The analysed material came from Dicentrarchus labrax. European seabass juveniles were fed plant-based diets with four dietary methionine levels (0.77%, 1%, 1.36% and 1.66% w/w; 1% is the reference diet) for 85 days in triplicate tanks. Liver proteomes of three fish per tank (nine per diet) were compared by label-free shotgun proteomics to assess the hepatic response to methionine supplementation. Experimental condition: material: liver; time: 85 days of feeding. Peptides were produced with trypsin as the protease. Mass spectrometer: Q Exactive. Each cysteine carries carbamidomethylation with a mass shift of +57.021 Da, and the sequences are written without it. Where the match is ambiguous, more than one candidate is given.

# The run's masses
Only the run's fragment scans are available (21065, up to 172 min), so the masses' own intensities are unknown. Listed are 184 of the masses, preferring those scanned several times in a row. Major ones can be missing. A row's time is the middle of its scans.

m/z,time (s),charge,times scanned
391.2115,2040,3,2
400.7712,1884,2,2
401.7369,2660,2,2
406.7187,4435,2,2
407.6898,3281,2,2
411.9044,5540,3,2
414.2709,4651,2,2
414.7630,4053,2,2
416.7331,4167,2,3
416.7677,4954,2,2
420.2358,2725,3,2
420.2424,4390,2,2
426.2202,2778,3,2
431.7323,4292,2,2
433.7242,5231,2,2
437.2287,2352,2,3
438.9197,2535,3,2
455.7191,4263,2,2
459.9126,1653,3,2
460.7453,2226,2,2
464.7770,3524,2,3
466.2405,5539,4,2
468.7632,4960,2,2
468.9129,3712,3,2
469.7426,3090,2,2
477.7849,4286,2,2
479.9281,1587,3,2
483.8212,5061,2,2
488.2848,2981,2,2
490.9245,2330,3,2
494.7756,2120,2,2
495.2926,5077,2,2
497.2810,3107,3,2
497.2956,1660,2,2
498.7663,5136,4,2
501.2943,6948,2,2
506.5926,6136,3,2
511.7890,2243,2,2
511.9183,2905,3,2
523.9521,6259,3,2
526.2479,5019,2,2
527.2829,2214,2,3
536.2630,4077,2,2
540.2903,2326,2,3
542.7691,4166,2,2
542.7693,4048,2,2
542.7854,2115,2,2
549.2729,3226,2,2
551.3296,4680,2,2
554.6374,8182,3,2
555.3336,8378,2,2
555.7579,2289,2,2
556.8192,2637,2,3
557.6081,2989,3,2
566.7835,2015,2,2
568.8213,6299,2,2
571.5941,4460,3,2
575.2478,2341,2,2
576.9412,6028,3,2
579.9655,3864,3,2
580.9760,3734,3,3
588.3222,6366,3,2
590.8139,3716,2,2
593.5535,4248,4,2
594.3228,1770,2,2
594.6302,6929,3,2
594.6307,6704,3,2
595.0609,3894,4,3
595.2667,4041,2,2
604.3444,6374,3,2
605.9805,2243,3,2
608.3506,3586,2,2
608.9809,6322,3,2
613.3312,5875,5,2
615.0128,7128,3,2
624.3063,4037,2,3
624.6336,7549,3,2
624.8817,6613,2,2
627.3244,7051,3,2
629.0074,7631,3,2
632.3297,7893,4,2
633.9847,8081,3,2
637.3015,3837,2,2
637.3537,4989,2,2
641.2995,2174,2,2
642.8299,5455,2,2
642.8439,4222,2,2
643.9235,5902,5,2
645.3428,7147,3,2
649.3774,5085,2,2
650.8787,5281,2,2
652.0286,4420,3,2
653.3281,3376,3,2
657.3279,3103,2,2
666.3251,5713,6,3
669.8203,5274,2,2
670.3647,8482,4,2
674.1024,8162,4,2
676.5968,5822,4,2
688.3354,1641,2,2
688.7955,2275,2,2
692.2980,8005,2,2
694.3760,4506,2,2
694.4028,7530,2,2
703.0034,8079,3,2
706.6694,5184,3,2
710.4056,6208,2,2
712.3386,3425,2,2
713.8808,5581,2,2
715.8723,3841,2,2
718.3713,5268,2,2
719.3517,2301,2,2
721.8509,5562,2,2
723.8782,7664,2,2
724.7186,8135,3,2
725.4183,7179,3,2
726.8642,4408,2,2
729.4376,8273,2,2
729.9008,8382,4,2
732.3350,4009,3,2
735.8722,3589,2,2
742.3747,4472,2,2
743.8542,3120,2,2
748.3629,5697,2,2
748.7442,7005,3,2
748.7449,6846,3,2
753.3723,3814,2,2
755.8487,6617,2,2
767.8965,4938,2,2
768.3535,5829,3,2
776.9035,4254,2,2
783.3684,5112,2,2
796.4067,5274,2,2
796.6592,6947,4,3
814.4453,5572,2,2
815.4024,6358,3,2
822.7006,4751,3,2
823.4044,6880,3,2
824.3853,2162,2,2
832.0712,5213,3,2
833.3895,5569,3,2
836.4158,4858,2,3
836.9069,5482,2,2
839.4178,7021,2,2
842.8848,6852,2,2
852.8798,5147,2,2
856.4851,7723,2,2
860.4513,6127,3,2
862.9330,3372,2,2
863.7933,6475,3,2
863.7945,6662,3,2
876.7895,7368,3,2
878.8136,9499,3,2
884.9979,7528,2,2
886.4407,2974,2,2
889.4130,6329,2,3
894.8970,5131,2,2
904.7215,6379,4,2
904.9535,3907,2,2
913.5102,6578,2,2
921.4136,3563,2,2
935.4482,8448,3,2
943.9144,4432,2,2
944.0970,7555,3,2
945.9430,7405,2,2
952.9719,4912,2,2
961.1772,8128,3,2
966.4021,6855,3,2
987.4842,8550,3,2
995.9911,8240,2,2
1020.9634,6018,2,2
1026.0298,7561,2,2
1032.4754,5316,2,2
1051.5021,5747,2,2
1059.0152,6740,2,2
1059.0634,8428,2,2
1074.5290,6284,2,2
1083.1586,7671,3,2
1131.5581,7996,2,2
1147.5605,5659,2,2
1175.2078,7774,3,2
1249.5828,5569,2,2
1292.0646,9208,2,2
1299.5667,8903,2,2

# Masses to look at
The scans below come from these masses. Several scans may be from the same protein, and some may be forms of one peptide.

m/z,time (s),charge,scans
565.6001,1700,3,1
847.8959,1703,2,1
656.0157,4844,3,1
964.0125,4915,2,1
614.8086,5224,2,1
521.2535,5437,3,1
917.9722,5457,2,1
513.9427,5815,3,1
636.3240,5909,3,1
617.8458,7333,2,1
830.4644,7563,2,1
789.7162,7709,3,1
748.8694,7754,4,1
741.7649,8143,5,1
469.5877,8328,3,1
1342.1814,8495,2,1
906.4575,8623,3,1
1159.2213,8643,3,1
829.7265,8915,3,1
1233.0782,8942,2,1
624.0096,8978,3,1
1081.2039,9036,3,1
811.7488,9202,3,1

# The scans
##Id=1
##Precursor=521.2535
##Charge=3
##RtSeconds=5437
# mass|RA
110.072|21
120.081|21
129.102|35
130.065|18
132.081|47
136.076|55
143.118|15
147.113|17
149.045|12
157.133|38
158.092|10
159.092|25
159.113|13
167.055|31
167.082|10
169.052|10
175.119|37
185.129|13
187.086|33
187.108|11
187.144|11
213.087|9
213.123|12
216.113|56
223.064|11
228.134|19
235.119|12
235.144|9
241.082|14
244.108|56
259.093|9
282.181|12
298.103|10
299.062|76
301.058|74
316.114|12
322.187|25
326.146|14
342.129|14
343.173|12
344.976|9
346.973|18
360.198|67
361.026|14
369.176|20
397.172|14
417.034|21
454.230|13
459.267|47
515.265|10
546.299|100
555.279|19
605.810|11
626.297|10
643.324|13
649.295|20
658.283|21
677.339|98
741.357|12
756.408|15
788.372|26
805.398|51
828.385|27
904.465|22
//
Proposed peptide: GWEEGVVQMSVGQR
Reliability: firm, 99%
Source protein: peptidylprolyl isomerase (fkbp1ab, A0A8P4KH14)
What each peak is:
546.299 y5
677.339 y6
360.198 y3
216.113 a2
244.108 b2
805.398 y7
459.267 y4
175.119 y1
788.372 y7-17
159.092 immonium W
904.465 y8
658.283 b6
316.114 EEG internal
343.173 y3-17
298.103 EEG-18 internal
158.092 y1-17

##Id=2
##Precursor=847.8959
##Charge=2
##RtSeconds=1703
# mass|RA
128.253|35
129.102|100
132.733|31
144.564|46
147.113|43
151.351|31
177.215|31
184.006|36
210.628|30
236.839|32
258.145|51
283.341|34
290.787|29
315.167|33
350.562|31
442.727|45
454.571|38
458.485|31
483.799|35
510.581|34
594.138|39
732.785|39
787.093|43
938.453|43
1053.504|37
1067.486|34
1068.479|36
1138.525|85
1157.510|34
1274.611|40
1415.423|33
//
Proposed peptide: GKENQAEAEAEYVEK
Reliability: good, 90%
Source protein: Propionyl-CoA carboxylase beta chain, mitochondrial (pccb, A0A8C4H9D3)
What each peak is:
129.102 y1-18
1138.525 y10
258.145 y2-18
938.453 y8
147.113 y1
1157.510 b11
1067.486 y9
315.167 b3

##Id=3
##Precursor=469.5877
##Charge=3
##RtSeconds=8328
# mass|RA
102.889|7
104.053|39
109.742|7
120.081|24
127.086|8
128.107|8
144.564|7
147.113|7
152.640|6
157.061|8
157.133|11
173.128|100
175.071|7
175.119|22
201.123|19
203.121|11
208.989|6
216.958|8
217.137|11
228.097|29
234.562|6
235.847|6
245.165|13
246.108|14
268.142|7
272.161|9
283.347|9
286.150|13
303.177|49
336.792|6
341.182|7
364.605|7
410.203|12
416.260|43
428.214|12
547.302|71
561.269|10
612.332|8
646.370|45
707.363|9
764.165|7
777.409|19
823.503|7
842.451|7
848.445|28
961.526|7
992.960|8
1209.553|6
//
Proposed peptide: SISSALAMVMLGAR
Reliability: firm, 99%
Source protein: Leukocyte elastase inhibitor (ILEU, E6ZI89)
What each peak is:
173.128 a2
547.302 y5
303.177 y3
646.370 y6
416.260 y4
104.053 immonium M
228.097 SSA-18 internal
848.445 y8
175.119 y1
777.409 y7
201.123 b2
246.108 SSA internal
286.150 y3-17
428.214 b5-18
272.161 SAL internal
612.332 b7-18
157.061 SS-18 internal
961.526 y9
842.451 b9-18
175.071 SS internal

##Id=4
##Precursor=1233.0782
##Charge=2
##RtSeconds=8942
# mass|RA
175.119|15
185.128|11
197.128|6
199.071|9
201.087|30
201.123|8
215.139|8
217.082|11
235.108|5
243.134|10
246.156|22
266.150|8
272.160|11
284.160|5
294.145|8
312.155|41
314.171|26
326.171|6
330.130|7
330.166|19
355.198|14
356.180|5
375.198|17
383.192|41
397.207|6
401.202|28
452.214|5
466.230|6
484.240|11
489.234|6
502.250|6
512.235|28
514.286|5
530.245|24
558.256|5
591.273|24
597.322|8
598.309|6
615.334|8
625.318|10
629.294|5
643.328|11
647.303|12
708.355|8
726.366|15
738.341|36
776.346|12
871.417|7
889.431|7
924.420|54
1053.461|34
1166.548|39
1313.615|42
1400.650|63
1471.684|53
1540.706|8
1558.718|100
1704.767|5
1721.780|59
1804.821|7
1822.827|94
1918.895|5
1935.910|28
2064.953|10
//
Proposed peptide: ESLAEITYSASFLEWFSEEAR
Reliability: firm, 99%
Source protein: Succinate-semialdehyde dehydrogenase (A0A8P4G5P1)
What each peak is:
1558.718 y13
1822.827 y15
1400.650 y11
1721.780 y14
924.420 y7
1471.684 y12
1313.615 y10
312.155 b3-18
383.192 b4-18
1166.548 y9
738.341 y6
1053.461 y8
201.087 AE internal
401.202 b4
512.235 b5-18
1935.910 y16
314.171 LAE internal
591.273 y5
530.245 b5
246.156 y2
330.166 b3
375.198 y3
726.366 b7-18
175.119 y1
217.082 b2
272.160 SLA internal
185.128 LA internal
643.328 b6
2064.953 y17
243.134 EI internal
625.318 b6-18
199.071 b2-18
201.123 SL internal
215.139 IT internal
1540.706 y13-18
615.334 a6
330.130 EEA internal
889.431 b8-18
1804.821 y15-18
197.128 IT-18 internal
502.250 a5
1918.895 y16-17
1704.767 y14-17
235.108 SF internal

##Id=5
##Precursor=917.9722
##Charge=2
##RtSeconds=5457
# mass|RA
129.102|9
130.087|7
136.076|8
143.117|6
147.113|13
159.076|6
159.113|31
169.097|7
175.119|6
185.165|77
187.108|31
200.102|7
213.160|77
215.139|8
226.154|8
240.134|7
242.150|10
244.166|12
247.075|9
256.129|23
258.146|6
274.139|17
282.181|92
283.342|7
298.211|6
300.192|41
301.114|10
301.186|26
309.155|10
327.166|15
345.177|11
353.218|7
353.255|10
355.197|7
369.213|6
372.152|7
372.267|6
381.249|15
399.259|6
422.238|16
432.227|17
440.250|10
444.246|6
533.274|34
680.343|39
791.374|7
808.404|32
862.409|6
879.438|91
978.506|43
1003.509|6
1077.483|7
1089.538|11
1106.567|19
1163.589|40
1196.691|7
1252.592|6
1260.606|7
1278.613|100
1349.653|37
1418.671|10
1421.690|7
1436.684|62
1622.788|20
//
Proposed peptide: IVSVSAN[Deamidated]GQVAQFTMGPK
Reliability: firm, 99%
Source protein: Leukotriene A(4) hydrolase (lta4h, A0A8P4G1J4)
What each peak is:
1278.613 y12
282.181 b3-18
879.438 y8
185.165 a2
213.160 b2
1436.684 y14
978.506 y9
300.192 b3
1163.589 y11
680.343 y6
1349.653 y13
533.274 y5
808.404 y7
159.113 VS-28 internal
187.108 VS internal
301.186 y3
256.129 SVS-18 internal
1622.788 y16
1106.567 y10
274.139 SVS internal
432.227 y4
381.249 b4-18
147.113 y1
244.166 y2
1089.538 y10-17
345.177 SVSA internal
301.114 N[Deamidated]GQ internal
1418.671 y14-18
129.102 y1-18
226.154 y2-18
169.097 VS-18 internal
372.152 AN[Deamidated]GQ internal
200.102 AQ internal
130.087 y1-17
791.374 y7-17
240.134 VSA-18 internal
1260.606 y12-18
258.146 VSA internal
862.409 y8-17
399.259 b4
159.076 SA internal

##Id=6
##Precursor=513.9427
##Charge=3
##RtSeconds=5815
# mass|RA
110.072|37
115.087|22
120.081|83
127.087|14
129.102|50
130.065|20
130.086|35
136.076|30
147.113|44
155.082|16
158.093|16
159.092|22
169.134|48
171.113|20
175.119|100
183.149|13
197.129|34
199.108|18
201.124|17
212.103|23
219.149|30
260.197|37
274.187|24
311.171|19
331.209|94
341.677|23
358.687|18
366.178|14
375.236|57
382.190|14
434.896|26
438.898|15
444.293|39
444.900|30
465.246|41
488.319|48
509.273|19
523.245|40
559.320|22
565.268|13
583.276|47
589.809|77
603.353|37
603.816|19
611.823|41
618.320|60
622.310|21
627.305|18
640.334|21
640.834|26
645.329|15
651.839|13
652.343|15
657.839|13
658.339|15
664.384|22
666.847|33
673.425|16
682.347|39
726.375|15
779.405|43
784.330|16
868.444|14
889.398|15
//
Proposed peptide: unassigned

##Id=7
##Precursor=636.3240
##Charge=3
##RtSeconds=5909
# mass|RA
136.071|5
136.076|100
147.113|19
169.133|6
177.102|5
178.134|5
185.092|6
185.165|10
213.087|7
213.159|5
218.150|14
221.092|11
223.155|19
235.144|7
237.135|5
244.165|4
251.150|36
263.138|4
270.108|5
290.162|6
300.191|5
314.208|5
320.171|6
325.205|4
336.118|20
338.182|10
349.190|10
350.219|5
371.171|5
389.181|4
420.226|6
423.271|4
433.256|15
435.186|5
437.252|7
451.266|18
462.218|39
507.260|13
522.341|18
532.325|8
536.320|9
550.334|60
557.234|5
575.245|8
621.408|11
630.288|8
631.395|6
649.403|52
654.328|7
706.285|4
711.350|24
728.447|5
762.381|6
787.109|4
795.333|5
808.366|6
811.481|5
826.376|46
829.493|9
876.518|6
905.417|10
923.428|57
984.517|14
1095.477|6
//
Proposed peptide: none found

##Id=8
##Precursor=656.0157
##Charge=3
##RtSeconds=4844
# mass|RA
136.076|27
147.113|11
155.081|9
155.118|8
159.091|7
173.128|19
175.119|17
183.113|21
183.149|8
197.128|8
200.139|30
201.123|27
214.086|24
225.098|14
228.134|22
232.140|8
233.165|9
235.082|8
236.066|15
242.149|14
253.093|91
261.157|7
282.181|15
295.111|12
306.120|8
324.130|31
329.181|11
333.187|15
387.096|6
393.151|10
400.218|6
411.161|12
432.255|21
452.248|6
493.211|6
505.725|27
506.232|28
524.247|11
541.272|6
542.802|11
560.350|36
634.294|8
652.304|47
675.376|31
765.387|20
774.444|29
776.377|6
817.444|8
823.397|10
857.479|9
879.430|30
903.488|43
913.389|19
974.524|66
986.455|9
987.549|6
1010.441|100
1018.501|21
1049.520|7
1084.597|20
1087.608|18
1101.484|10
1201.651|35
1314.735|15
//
Proposed peptide: DHASIQINIAEVDKVTGR
Reliability: firm, 99%
Source protein: Small ribosomal subunit protein eS21 (A0A8C4DJ61)
What each peak is:
253.093 b2
974.524 y9
652.304 b6
903.488 y8
560.350 y5
1201.651 y11
675.376 y6
324.130 b3
879.430 b8
200.139 IN-28 internal
774.444 y7
506.232 b5-18
201.123 SI internal
228.134 IN internal
432.255 y4
183.113 SI-18 internal
765.387 b7
173.128 SI-28 internal
1087.608 y10
175.119 y1
333.187 y3
1314.735 y12
225.098 a2
242.149 IQ internal
411.161 b4
329.181 SIQ internal
524.247 b5
393.151 b4-18
857.479 y16(2+)
235.082 b2-18
232.140 y2
634.294 b6-18
306.120 b3-18
400.218 ASIQ internal
452.248 y8(2+)

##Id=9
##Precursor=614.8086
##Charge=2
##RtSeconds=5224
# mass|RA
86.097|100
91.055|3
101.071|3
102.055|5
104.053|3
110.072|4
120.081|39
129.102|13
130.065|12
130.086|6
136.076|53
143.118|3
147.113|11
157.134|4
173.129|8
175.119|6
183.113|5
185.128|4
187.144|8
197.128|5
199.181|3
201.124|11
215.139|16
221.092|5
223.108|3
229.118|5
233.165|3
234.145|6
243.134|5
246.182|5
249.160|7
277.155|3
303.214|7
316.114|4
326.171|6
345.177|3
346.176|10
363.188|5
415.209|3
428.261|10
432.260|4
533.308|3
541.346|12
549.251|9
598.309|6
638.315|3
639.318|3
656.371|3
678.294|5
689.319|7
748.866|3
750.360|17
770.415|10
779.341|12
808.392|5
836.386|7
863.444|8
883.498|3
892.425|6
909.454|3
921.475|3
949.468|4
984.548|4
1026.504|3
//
Proposed peptide: YGVEEYLEVK
Reliability: good, 90%
Source protein: a variant or close relative of Succinate-semialdehyde dehydrogenase (A0A8P4G5P1)
What each peak is:
86.097 immonium L/I
136.076 immonium Y
129.102 y1-18
147.113 y1
836.386 b7-18
130.086 y1-17
892.425 y7-17
102.055 immonium E
246.182 y2
221.092 b2
909.454 y7
Likely interfering peptide: LSYLGCTWVK (2+), giving b2 201.124, y3 432.260, y4 533.308, y6 750.360, y7 863.444, y8 1026.504

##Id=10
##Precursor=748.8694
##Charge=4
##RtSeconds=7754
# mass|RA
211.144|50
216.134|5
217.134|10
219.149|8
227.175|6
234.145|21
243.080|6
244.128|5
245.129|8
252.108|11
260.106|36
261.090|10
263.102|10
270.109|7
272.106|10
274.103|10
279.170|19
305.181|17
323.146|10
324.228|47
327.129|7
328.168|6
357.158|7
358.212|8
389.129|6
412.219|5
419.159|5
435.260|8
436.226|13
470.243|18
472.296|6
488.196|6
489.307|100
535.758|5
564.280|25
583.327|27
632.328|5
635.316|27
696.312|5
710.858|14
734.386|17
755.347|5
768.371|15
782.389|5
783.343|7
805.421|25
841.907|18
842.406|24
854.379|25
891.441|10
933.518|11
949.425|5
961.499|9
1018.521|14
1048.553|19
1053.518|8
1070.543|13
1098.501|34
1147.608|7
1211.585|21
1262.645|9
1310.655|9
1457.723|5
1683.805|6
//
Proposed peptide: ASMELGGHAPFIVFDSADVDKAVAGAMASK
Reliability: firm, 99%
Source protein: a variant or close relative of Succinate-semialdehyde dehydrogenase (A0A8P4G5P1)
What each peak is:
260.106 GAM internal
1098.501 b11
635.316 y7
854.379 b9
564.280 y6
805.421 y9
842.406 y17(2+) isotope
234.145 y2
1211.585 b12
1048.553 y11
841.907 y17(2+)
305.181 y3
734.386 y8
768.371 y16(2+)
710.858 y15(2+)
436.226 y4
933.518 y10
252.108 GGH internal
274.103 DSA internal
261.090 ME internal
891.441 y18(2+)
272.106 b3-18
323.146 GGHA internal
263.102 FD internal
1262.645 y13
1310.655 b13
358.212 PFI internal
245.129 y5-18(2+)
783.343 b8
1147.608 y12
243.080 ME-18 internal
389.129 DSAD internal
244.128 DK internal
216.134 y2-18
632.328 y19(3+)
755.347 a8
419.159 b4
1457.723 b14

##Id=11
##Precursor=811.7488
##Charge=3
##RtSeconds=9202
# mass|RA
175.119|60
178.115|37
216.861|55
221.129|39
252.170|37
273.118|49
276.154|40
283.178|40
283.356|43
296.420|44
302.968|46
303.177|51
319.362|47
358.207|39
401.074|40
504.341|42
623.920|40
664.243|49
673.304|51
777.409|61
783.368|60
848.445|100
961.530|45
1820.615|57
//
Compared with scan 3, this peptide measures about 1026.48 Da heavier. The peaks in common include that scan's y1, y3, y7, y8 and y9.
Proposed peptide: TGNIFYSPFSISSALAMVMLGAR
Reliability: good, 90%
Source protein: Leukocyte elastase inhibitor (ILEU, E6ZI89)
What each peak is:
848.445 y8
777.409 y7
175.119 y1
783.368 b7
303.177 y3
273.118 b3
961.530 y9

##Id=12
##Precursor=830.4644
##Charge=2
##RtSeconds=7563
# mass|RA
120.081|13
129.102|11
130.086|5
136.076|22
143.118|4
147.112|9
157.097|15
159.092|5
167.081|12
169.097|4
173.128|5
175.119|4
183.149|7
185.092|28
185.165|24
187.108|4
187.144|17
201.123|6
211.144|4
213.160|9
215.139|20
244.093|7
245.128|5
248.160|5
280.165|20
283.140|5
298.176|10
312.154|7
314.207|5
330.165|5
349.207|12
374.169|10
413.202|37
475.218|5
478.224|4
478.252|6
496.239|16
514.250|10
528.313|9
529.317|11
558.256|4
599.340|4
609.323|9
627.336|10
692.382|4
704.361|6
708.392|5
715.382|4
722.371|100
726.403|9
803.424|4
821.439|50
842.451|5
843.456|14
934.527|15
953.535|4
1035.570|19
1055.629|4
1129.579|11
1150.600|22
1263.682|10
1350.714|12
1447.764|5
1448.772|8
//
Proposed peptide: LVPSLDTIVPFETTK
Reliability: firm, 99%
Source protein: Propionyl-CoA carboxylase beta chain, mitochondrial (pccb, A0A8C4H9D3)
What each peak is:
722.371 y6
821.439 y7
413.202 PSLD internal
185.092 PS internal
185.165 a2
1150.600 y10
280.165 PSL-18 internal
215.139 TI internal
1035.570 y9
187.144 TI-28 internal
157.097 PS-28 internal
934.527 y8
120.081 immonium F
167.081 PS-18 internal
349.207 y3
1350.714 y12
129.102 y1-18
298.176 PSL internal
1263.682 y11
514.250 PSLDT internal
627.336 PSLDTI internal
374.169 PFE internal
213.160 b2
147.112 y1
726.403 b7
1448.772 y13 isotope
312.154 LDT-18 internal
478.252 y4
704.361 y6-18
201.123 SL internal
330.165 LDT internal
248.160 y2
1447.764 y13
708.392 b7-18
314.207 TIV internal
245.128 PF internal
475.218 PFET internal
130.086 y1-17
173.128 SL-28 internal
715.382 y13-18(2+)
803.424 y7-18

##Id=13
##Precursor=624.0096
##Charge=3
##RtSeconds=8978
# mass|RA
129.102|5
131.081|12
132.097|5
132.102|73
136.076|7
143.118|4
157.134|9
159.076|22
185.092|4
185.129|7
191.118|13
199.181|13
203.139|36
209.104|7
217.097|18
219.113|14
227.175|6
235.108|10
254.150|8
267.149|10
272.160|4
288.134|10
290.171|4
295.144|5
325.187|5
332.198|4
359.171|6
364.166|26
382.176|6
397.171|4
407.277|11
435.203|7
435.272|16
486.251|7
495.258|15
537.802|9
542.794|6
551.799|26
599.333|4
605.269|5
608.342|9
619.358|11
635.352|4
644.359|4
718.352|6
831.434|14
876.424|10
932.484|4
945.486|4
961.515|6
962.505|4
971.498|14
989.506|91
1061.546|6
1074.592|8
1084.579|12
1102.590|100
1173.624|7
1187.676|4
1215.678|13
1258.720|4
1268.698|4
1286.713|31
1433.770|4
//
Proposed peptide: LLAHPSPDTGLLAFFSAL
Reliability: firm, 99%
Source protein: Isochorismatase domain containing 2 (A0A8C4DFE2)
What each peak is:
1102.590 b11
989.506 b10
132.102 y1
203.139 y2
1286.713 b13
551.799 b11(2+)
364.166 FFS-18 internal
159.076 TG internal
217.097 FS-18 internal
435.272 b4
495.258 b10(2+)
219.113 AF internal
971.498 b10-18
831.434 b8
1215.678 b12
199.181 a2
191.118 AF-28 internal
131.081 TG-28 internal
1084.579 b11-18
619.358 b6
407.277 a4
235.108 FS internal
267.149 FF-28 internal
608.342 b12(2+)
1074.592 a11
185.129 y2-18
209.104 AH internal
486.251 b10-18(2+)
382.176 FFS internal
227.175 b2
542.794 b11-18(2+)
961.515 a10
295.144 FF internal
290.171 y3
932.484 b9
185.092 PS internal
332.198 LAF internal
1258.720 a13
397.171 PSPD internal
1268.698 b13-18
599.333 b12-18(2+)
1187.676 a12
272.160 y3-18
1433.770 b14

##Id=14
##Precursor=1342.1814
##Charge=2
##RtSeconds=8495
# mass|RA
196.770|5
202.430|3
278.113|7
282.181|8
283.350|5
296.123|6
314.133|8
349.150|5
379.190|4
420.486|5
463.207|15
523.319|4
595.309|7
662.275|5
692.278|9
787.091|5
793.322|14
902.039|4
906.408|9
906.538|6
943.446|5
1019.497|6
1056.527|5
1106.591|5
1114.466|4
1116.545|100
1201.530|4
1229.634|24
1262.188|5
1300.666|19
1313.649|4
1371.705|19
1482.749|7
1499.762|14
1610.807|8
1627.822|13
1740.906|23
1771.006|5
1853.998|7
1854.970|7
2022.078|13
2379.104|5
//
Proposed peptide: YNAPDTPALLQQAALPLLTNDQCR
Reliability: firm, 99%
Source protein: chymotrypsin (LOC127351039, A0A8C4GRJ5)
What each peak is:
1116.545 y9
1229.634 y10
1740.906 y15
1300.666 y11
1371.705 y12
463.207 y3
1499.762 y13
793.322 y6
1627.822 y14
2022.078 y18
906.408 y7
692.278 y5
314.133 PDT internal
282.181 PAL internal
1610.807 y14-17
1853.998 y16
595.309 PDTPAL internal
278.113 b2
296.123 PDT-18 internal
1019.497 y8
1056.527 b10
662.275 b6
943.446 b9
349.150 b3

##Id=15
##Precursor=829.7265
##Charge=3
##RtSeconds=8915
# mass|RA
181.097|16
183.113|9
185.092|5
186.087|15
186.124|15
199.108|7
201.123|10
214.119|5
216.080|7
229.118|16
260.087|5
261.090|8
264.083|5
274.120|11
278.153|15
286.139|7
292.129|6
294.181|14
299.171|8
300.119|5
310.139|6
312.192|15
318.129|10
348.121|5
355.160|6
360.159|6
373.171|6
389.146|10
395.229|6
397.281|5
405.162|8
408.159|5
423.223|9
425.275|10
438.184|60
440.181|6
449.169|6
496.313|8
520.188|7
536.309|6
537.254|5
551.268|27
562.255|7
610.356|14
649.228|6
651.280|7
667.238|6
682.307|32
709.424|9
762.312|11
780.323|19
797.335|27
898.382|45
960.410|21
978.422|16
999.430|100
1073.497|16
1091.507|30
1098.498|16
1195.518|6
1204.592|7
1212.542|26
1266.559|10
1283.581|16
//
Proposed peptide: LDGSFMEPTLLANVTTDMLCMK
Reliability: firm, 99%
Source protein: Succinate-semialdehyde dehydrogenase (A0A8P4G5P1)
What each peak is:
999.430 y8
438.184 y3
898.382 y7
682.307 y5
1091.507 b10
551.268 y4
797.335 y6
1212.542 y10
960.410 b9-18
780.323 b7
1073.497 b10-18
1283.581 y11
1098.498 y9
978.422 b9
229.118 b2
181.097 PT-18 internal
278.153 y2
186.124 NV-28 internal
312.192 PTL internal
186.087 AN internal
294.181 PTL-18 internal
610.356 PTLLAN internal
274.120 LC internal
762.312 b7-18
201.123 a2
318.129 TTD internal
425.275 PTLL internal
1266.559 y11-17
261.090 ME internal
405.162 MLC internal
299.171 LAN internal
496.313 PTLLA internal
199.108 PT internal
1204.592 b11
520.188 DMLC internal
286.139 b3
651.280 b6
355.160 b4-18
1195.518 y10-17
360.159 DML internal
373.171 b4
292.129 GSF internal
449.169 TTDM internal
408.159 FME internal
348.121 TDM internal
214.119 NV internal
260.087 DGS internal
300.119 TTD-18 internal

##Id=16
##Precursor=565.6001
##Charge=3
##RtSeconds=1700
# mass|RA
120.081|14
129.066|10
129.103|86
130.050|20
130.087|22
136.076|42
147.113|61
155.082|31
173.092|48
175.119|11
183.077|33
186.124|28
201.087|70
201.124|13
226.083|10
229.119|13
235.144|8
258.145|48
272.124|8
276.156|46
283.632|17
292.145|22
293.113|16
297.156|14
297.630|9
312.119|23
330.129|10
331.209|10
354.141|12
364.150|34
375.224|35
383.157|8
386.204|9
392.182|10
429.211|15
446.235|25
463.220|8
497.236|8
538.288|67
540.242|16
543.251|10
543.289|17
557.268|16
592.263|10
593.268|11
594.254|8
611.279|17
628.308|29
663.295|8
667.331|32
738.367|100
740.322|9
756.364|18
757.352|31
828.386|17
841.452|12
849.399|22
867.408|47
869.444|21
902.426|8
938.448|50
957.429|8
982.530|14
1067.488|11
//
Same neutral mass as scan 2, at another charge and at about the same time. Recurring here: that scan's y1, y8 and y9.
Proposed peptide: GKENQAEAEAEYVEK
Reliability: firm, 99%
Source protein: Propionyl-CoA carboxylase beta chain, mitochondrial (pccb, A0A8C4H9D3)
What each peak is:
738.367 y6
129.103 y1-18
201.087 AE internal
538.288 y4
147.113 y1
938.448 y8
258.145 y2-18
173.092 AE-28 internal
867.408 y7
276.156 y2
136.076 immonium Y
375.224 y3
364.150 AEY internal
183.077 AE-18 internal
667.331 y5
757.352 b7
628.308 b6
186.124 b2
312.119 EAE-18 internal
849.399 y7-18
130.087 y1-17
828.386 b8
611.279 b6-17
540.242 b5-17
293.113 EY internal
557.268 b5
429.211 b4
297.156 b3-18
229.119 VE internal
201.124 VE-28 internal
1067.488 y9
392.182 EYV internal
330.129 EAE internal
740.322 b7-17
272.124 AEA internal
463.220 AEYV internal
957.429 b9
Likely interfering peptide: REQEVNLLK (2+), giving b4 543.251, b6 756.364, b7 869.444, b8 982.530

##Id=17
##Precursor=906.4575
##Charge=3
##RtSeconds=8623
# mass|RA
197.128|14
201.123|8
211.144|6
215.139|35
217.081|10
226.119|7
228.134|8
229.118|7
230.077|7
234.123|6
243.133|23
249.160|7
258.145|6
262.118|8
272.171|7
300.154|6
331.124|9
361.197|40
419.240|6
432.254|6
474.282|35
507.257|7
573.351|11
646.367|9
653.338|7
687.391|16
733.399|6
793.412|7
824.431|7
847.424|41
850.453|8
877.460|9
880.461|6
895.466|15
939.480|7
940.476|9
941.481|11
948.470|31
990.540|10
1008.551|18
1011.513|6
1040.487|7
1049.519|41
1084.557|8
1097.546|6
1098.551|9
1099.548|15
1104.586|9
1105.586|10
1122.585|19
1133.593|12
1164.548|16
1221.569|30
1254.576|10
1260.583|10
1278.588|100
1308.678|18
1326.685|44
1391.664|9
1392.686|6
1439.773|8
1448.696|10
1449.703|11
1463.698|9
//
Proposed peptide: ELFSPLHALNFGIGGDTTCNVLWR
Reliability: firm, 99%
Source protein: Platelet-activating factor acetylhydrolase IB subunit alpha2 (pafah1b2, A0A8C4IKW2)
What each peak is:
1278.588 y11
1326.685 b12
847.424 y6
1049.519 y8
361.197 y2
215.139 a2
474.282 y3
948.470 y7
1221.569 y10
243.133 b2
1122.585 b10
1308.678 b12-18
1008.551 b9
1164.548 y9
687.391 y5
895.466 b8
1449.703 y13 isotope
573.351 y4
1260.583 y11-18
217.081 DT internal
990.540 b9-18
1448.696 y13
1105.586 b10-18 isotope
331.124 GGDT internal
646.367 PLHALN internal
1104.586 b10-18
1391.664 y12
877.460 b8-18
262.118 NF internal
228.134 LN internal
1439.773 b13
824.431 b7
230.077 GGD internal
234.123 NF-28 internal
211.144 PL internal
419.240 PLHA internal

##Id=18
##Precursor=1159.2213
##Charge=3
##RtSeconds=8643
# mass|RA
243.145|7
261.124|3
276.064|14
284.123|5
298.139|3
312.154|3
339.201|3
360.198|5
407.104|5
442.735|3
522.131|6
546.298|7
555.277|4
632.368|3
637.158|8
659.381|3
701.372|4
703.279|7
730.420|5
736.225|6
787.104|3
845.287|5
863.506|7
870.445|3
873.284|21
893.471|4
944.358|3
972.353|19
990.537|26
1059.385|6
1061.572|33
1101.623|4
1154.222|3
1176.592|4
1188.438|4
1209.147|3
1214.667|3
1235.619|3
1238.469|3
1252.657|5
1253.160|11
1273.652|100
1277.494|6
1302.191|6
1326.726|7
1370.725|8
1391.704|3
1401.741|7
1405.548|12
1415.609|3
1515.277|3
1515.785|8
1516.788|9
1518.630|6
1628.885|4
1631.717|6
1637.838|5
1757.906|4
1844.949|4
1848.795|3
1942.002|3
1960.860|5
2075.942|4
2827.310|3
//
Proposed peptide: DCMDDVHVSFAQLLSELNKPDAPYALSVANR
Reliability: firm, 99%
Source protein: Leukocyte elastase inhibitor (ILEU, E6ZI89)
What each peak is:
1273.652 y12
1061.572 y10
990.537 y9
873.284 b7
972.353 b8
276.064 b2
1405.548 b12
1253.160 y23(2+) isotope
1516.788 y14 isotope
1515.785 y14
1370.725 y25(2+)
637.158 b5
243.145 NK internal
546.298 y5
703.279 b12(2+)
1401.741 y13
1277.494 b11
736.225 b6
1302.191 y24(2+)
1059.385 b9
1518.630 b13
1631.717 b14
522.131 b4
1252.657 y23(2+)
845.287 a7
360.198 y3
730.420 y7
1960.860 b17
407.104 b3
284.123 PDA internal
1176.592 y11
1844.949 y17
1628.885 y15
701.372 y13(2+)
1188.438 b10-18
1757.906 y16
659.381 y6
261.124 PY internal
1209.147 y22(2+)
944.358 a8

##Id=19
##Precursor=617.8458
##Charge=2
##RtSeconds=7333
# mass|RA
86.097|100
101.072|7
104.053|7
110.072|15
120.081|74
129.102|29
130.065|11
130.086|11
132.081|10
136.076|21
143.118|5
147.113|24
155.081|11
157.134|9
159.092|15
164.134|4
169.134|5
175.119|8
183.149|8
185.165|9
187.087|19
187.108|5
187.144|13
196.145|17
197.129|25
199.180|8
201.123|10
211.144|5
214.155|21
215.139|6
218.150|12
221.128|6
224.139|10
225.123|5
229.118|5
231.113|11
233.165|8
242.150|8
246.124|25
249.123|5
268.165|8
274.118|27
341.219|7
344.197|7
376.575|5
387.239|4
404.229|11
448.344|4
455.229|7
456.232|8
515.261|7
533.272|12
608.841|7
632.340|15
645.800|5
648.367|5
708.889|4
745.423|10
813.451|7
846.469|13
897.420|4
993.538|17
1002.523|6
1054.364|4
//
Proposed peptide: QLFTLVEWAK
Reliability: firm, 99%
Source protein: Retinoic acid receptor RXR (rxrgb, A0A8C4GFT1)
What each peak is:
86.097 immonium L/I
120.081 immonium F
129.102 y1-18
197.129 TL-18 internal
147.113 y1
214.155 a2
993.538 y8
159.092 immonium W
632.340 y5
846.469 y7
187.144 TL-28 internal
218.150 y2
533.272 y4
130.086 y1-17
404.229 y3
231.113 FT-18 internal
745.423 y6
224.139 b2-18
201.123 y2-17
242.150 b2
101.072 a1
813.451 b7-18
515.261 y4-18
608.841 precursor-18(2+)
215.139 TL internal
221.128 FT-28 internal
229.118 VE internal
225.123 b2-17
249.123 FT internal

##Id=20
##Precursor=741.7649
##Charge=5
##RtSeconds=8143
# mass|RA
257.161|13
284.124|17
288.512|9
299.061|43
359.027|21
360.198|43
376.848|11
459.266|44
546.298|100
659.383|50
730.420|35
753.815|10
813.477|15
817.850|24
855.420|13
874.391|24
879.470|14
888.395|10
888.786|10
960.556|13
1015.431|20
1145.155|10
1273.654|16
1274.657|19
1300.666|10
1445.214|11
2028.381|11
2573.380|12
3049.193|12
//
Compared with scan 18, this peptide measures about 229.15 Da heavier. Recurring here: scan 18's y3, y5, y6, y7 and y12. Moved by the same mass, divided by the ion's charge: scan 18's b12(2+) to 817.850 (b14(2+) here).
Proposed peptide: TKDCMDDVHVSFAQLLSELNKPDAPYALSVANR
Reliability: good, 90%
Source protein: Leukocyte elastase inhibitor (ILEU, E6ZI89)
What each peak is:
546.298 y5
659.383 y6
459.266 y4
360.198 y3
730.420 y7
874.391 b15(2+)
817.850 b14(2+)
1274.657 y12 isotope
284.124 PDA internal
1273.654 y12
879.470 y16(2+)
753.815 b13(2+)

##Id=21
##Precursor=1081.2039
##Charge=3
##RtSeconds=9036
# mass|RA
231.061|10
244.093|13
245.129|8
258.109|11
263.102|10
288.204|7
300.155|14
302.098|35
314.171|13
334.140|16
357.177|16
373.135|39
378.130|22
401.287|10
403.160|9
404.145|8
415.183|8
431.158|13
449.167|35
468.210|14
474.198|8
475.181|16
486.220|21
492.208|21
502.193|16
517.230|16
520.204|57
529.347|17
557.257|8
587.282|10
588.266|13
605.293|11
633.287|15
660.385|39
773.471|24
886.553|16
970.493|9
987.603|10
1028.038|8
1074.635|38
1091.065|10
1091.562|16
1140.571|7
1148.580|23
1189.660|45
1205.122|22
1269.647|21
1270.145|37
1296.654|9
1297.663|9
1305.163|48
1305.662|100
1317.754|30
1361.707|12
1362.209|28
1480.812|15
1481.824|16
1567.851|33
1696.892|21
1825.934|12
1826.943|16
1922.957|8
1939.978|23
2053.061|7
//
Proposed peptide: not identified

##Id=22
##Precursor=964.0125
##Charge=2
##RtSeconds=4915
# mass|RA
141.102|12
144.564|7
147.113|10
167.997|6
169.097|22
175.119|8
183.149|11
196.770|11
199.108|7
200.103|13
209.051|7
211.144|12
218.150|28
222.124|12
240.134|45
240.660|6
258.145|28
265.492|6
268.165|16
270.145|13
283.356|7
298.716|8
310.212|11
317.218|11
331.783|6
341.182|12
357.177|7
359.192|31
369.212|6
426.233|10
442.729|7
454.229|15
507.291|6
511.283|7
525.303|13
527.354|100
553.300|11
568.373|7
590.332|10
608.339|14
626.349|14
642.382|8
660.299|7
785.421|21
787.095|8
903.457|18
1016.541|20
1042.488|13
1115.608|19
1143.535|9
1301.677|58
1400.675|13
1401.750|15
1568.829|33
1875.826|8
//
Proposed peptide: EKTPAVGEVLCTDPLVAK
Reliability: firm, 99%
Source protein: Succinate-semialdehyde dehydrogenase (A0A8P4G5P1)
What each peak is:
527.354 y5
1301.677 y12
240.134 b2-18
1568.829 y15
359.192 b3
258.145 b2
218.150 y2
169.097 PA internal
1016.541 y9
1115.608 y10
903.457 y8
268.165 PAV internal
454.229 PAVGE internal
626.349 b6
608.339 b6-18
270.145 TPA internal
1400.675 b13
211.144 PL internal
141.102 PA-28 internal
341.182 b3-18
310.212 PLV internal
317.218 y3
183.149 PL-28 internal
553.300 PAVGEV internal
147.113 y1
642.382 y6
199.108 TP internal
357.177 AVGE internal
369.212 TPAV internal

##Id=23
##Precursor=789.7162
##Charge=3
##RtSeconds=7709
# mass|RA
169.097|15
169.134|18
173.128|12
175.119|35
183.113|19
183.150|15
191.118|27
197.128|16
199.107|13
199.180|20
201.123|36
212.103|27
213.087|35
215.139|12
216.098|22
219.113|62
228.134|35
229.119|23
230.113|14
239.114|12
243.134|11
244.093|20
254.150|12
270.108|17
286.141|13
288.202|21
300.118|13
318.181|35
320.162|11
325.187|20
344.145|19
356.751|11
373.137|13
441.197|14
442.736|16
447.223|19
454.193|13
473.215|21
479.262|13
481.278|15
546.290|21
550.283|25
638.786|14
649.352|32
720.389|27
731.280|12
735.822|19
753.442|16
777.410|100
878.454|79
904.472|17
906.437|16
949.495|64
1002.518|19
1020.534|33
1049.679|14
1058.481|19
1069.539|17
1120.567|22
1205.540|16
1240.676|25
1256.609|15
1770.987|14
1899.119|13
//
Proposed peptide: AFVEVNEEGTEAAAATGAVMMLR
Reliability: firm, 99%
Source protein: Leukocyte elastase inhibitor (ILEU, E6ZI89)
What each peak is:
777.410 y7
878.454 y8
949.495 y9
219.113 b2
201.123 VE-28 internal
318.181 b3
228.134 GAV internal
175.119 y1
1020.534 y10
649.352 y5
212.103 ATG-18 internal
191.118 a2
720.389 y6
550.283 y4
229.119 VE internal
216.098 NE-28 internal
546.290 b5
288.202 y2
244.093 NE internal
1058.481 b10-18
447.223 b4
1002.518 y10-18
1205.540 b11
230.113 ATG internal
373.137 NEE internal

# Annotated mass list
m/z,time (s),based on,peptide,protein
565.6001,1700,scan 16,GKENQAEAEAEYVEK,pccb
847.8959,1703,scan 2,GKENQAEAEAEYVEK,pccb
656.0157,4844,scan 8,DHASIQINIAEVDKVTGR,Small ribosomal subunit protein eS21 (A0A8C4DJ61)
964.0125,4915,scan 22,EKTPAVGEVLCTDPLVAK,Succinate-semialdehyde dehydrogenase (A0A8P4G5P1)
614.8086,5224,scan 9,YGVEEYLEVK,a variant or close relative of Succinate-semialdehyde dehydrogenase (A0A8P4G5P1)
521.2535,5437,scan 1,GWEEGVVQMSVGQR,fkbp1ab
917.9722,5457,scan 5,IVSVSAN[Deamidated]GQVAQFTMGPK,lta4h
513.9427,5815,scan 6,unknown,-
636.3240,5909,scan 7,unknown,-
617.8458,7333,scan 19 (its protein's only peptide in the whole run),QLFTLVEWAK,rxrgb (rests on one peptide)
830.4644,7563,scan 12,LVPSLDTIVPFETTK,pccb
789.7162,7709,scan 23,AFVEVNEEGTEAAAATGAVMMLR,ILEU
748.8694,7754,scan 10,ASMELGGHAPFIVFDSADVDKAVAGAMASK,a variant or close relative of Succinate-semialdehyde dehydrogenase (A0A8P4G5P1)
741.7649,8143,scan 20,TKDCMDDVHVSFAQLLSELNKPDAPYALSVANR,ILEU
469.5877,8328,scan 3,SISSALAMVMLGAR,ILEU
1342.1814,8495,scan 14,YNAPDTPALLQQAALPLLTNDQCR,chymotrypsin (A0A8C4GRJ5)
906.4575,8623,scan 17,ELFSPLHALNFGIGGDTTCNVLWR,pafah1b2
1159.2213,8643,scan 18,DCMDDVHVSFAQLLSELNKPDAPYALSVANR,ILEU
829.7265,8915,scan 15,LDGSFMEPTLLANVTTDMLCMK,Succinate-semialdehyde dehydrogenase (A0A8P4G5P1)
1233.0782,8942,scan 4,ESLAEITYSASFLEWFSEEAR,Succinate-semialdehyde dehydrogenase (A0A8P4G5P1)
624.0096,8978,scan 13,LLAHPSPDTGLLAFFSAL,Isochorismatase domain containing 2 (A0A8C4DFE2)
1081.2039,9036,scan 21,unknown,-
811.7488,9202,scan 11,TGNIFYSPFSISSALAMVMLGAR,ILEU

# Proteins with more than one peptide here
- Scans 2, 12 and 16: 2 peptides of Propionyl-CoA carboxylase beta chain, mitochondrial (pccb, A0A8C4H9D3). These scans cover residues 319-333 and 496-510 of its 560 residues.
- Scans 3, 11, 18, 20 and 23: 5 peptides of Leukocyte elastase inhibitor (ILEU, E6ZI89). These scans cover residues 28-50, 63-95 and 326-348 of its 384 residues.
- Scans 4, 9, 10, 15 and 22: 5 peptides of Succinate-semialdehyde dehydrogenase (A0A8P4G5P1) or of its close relatives.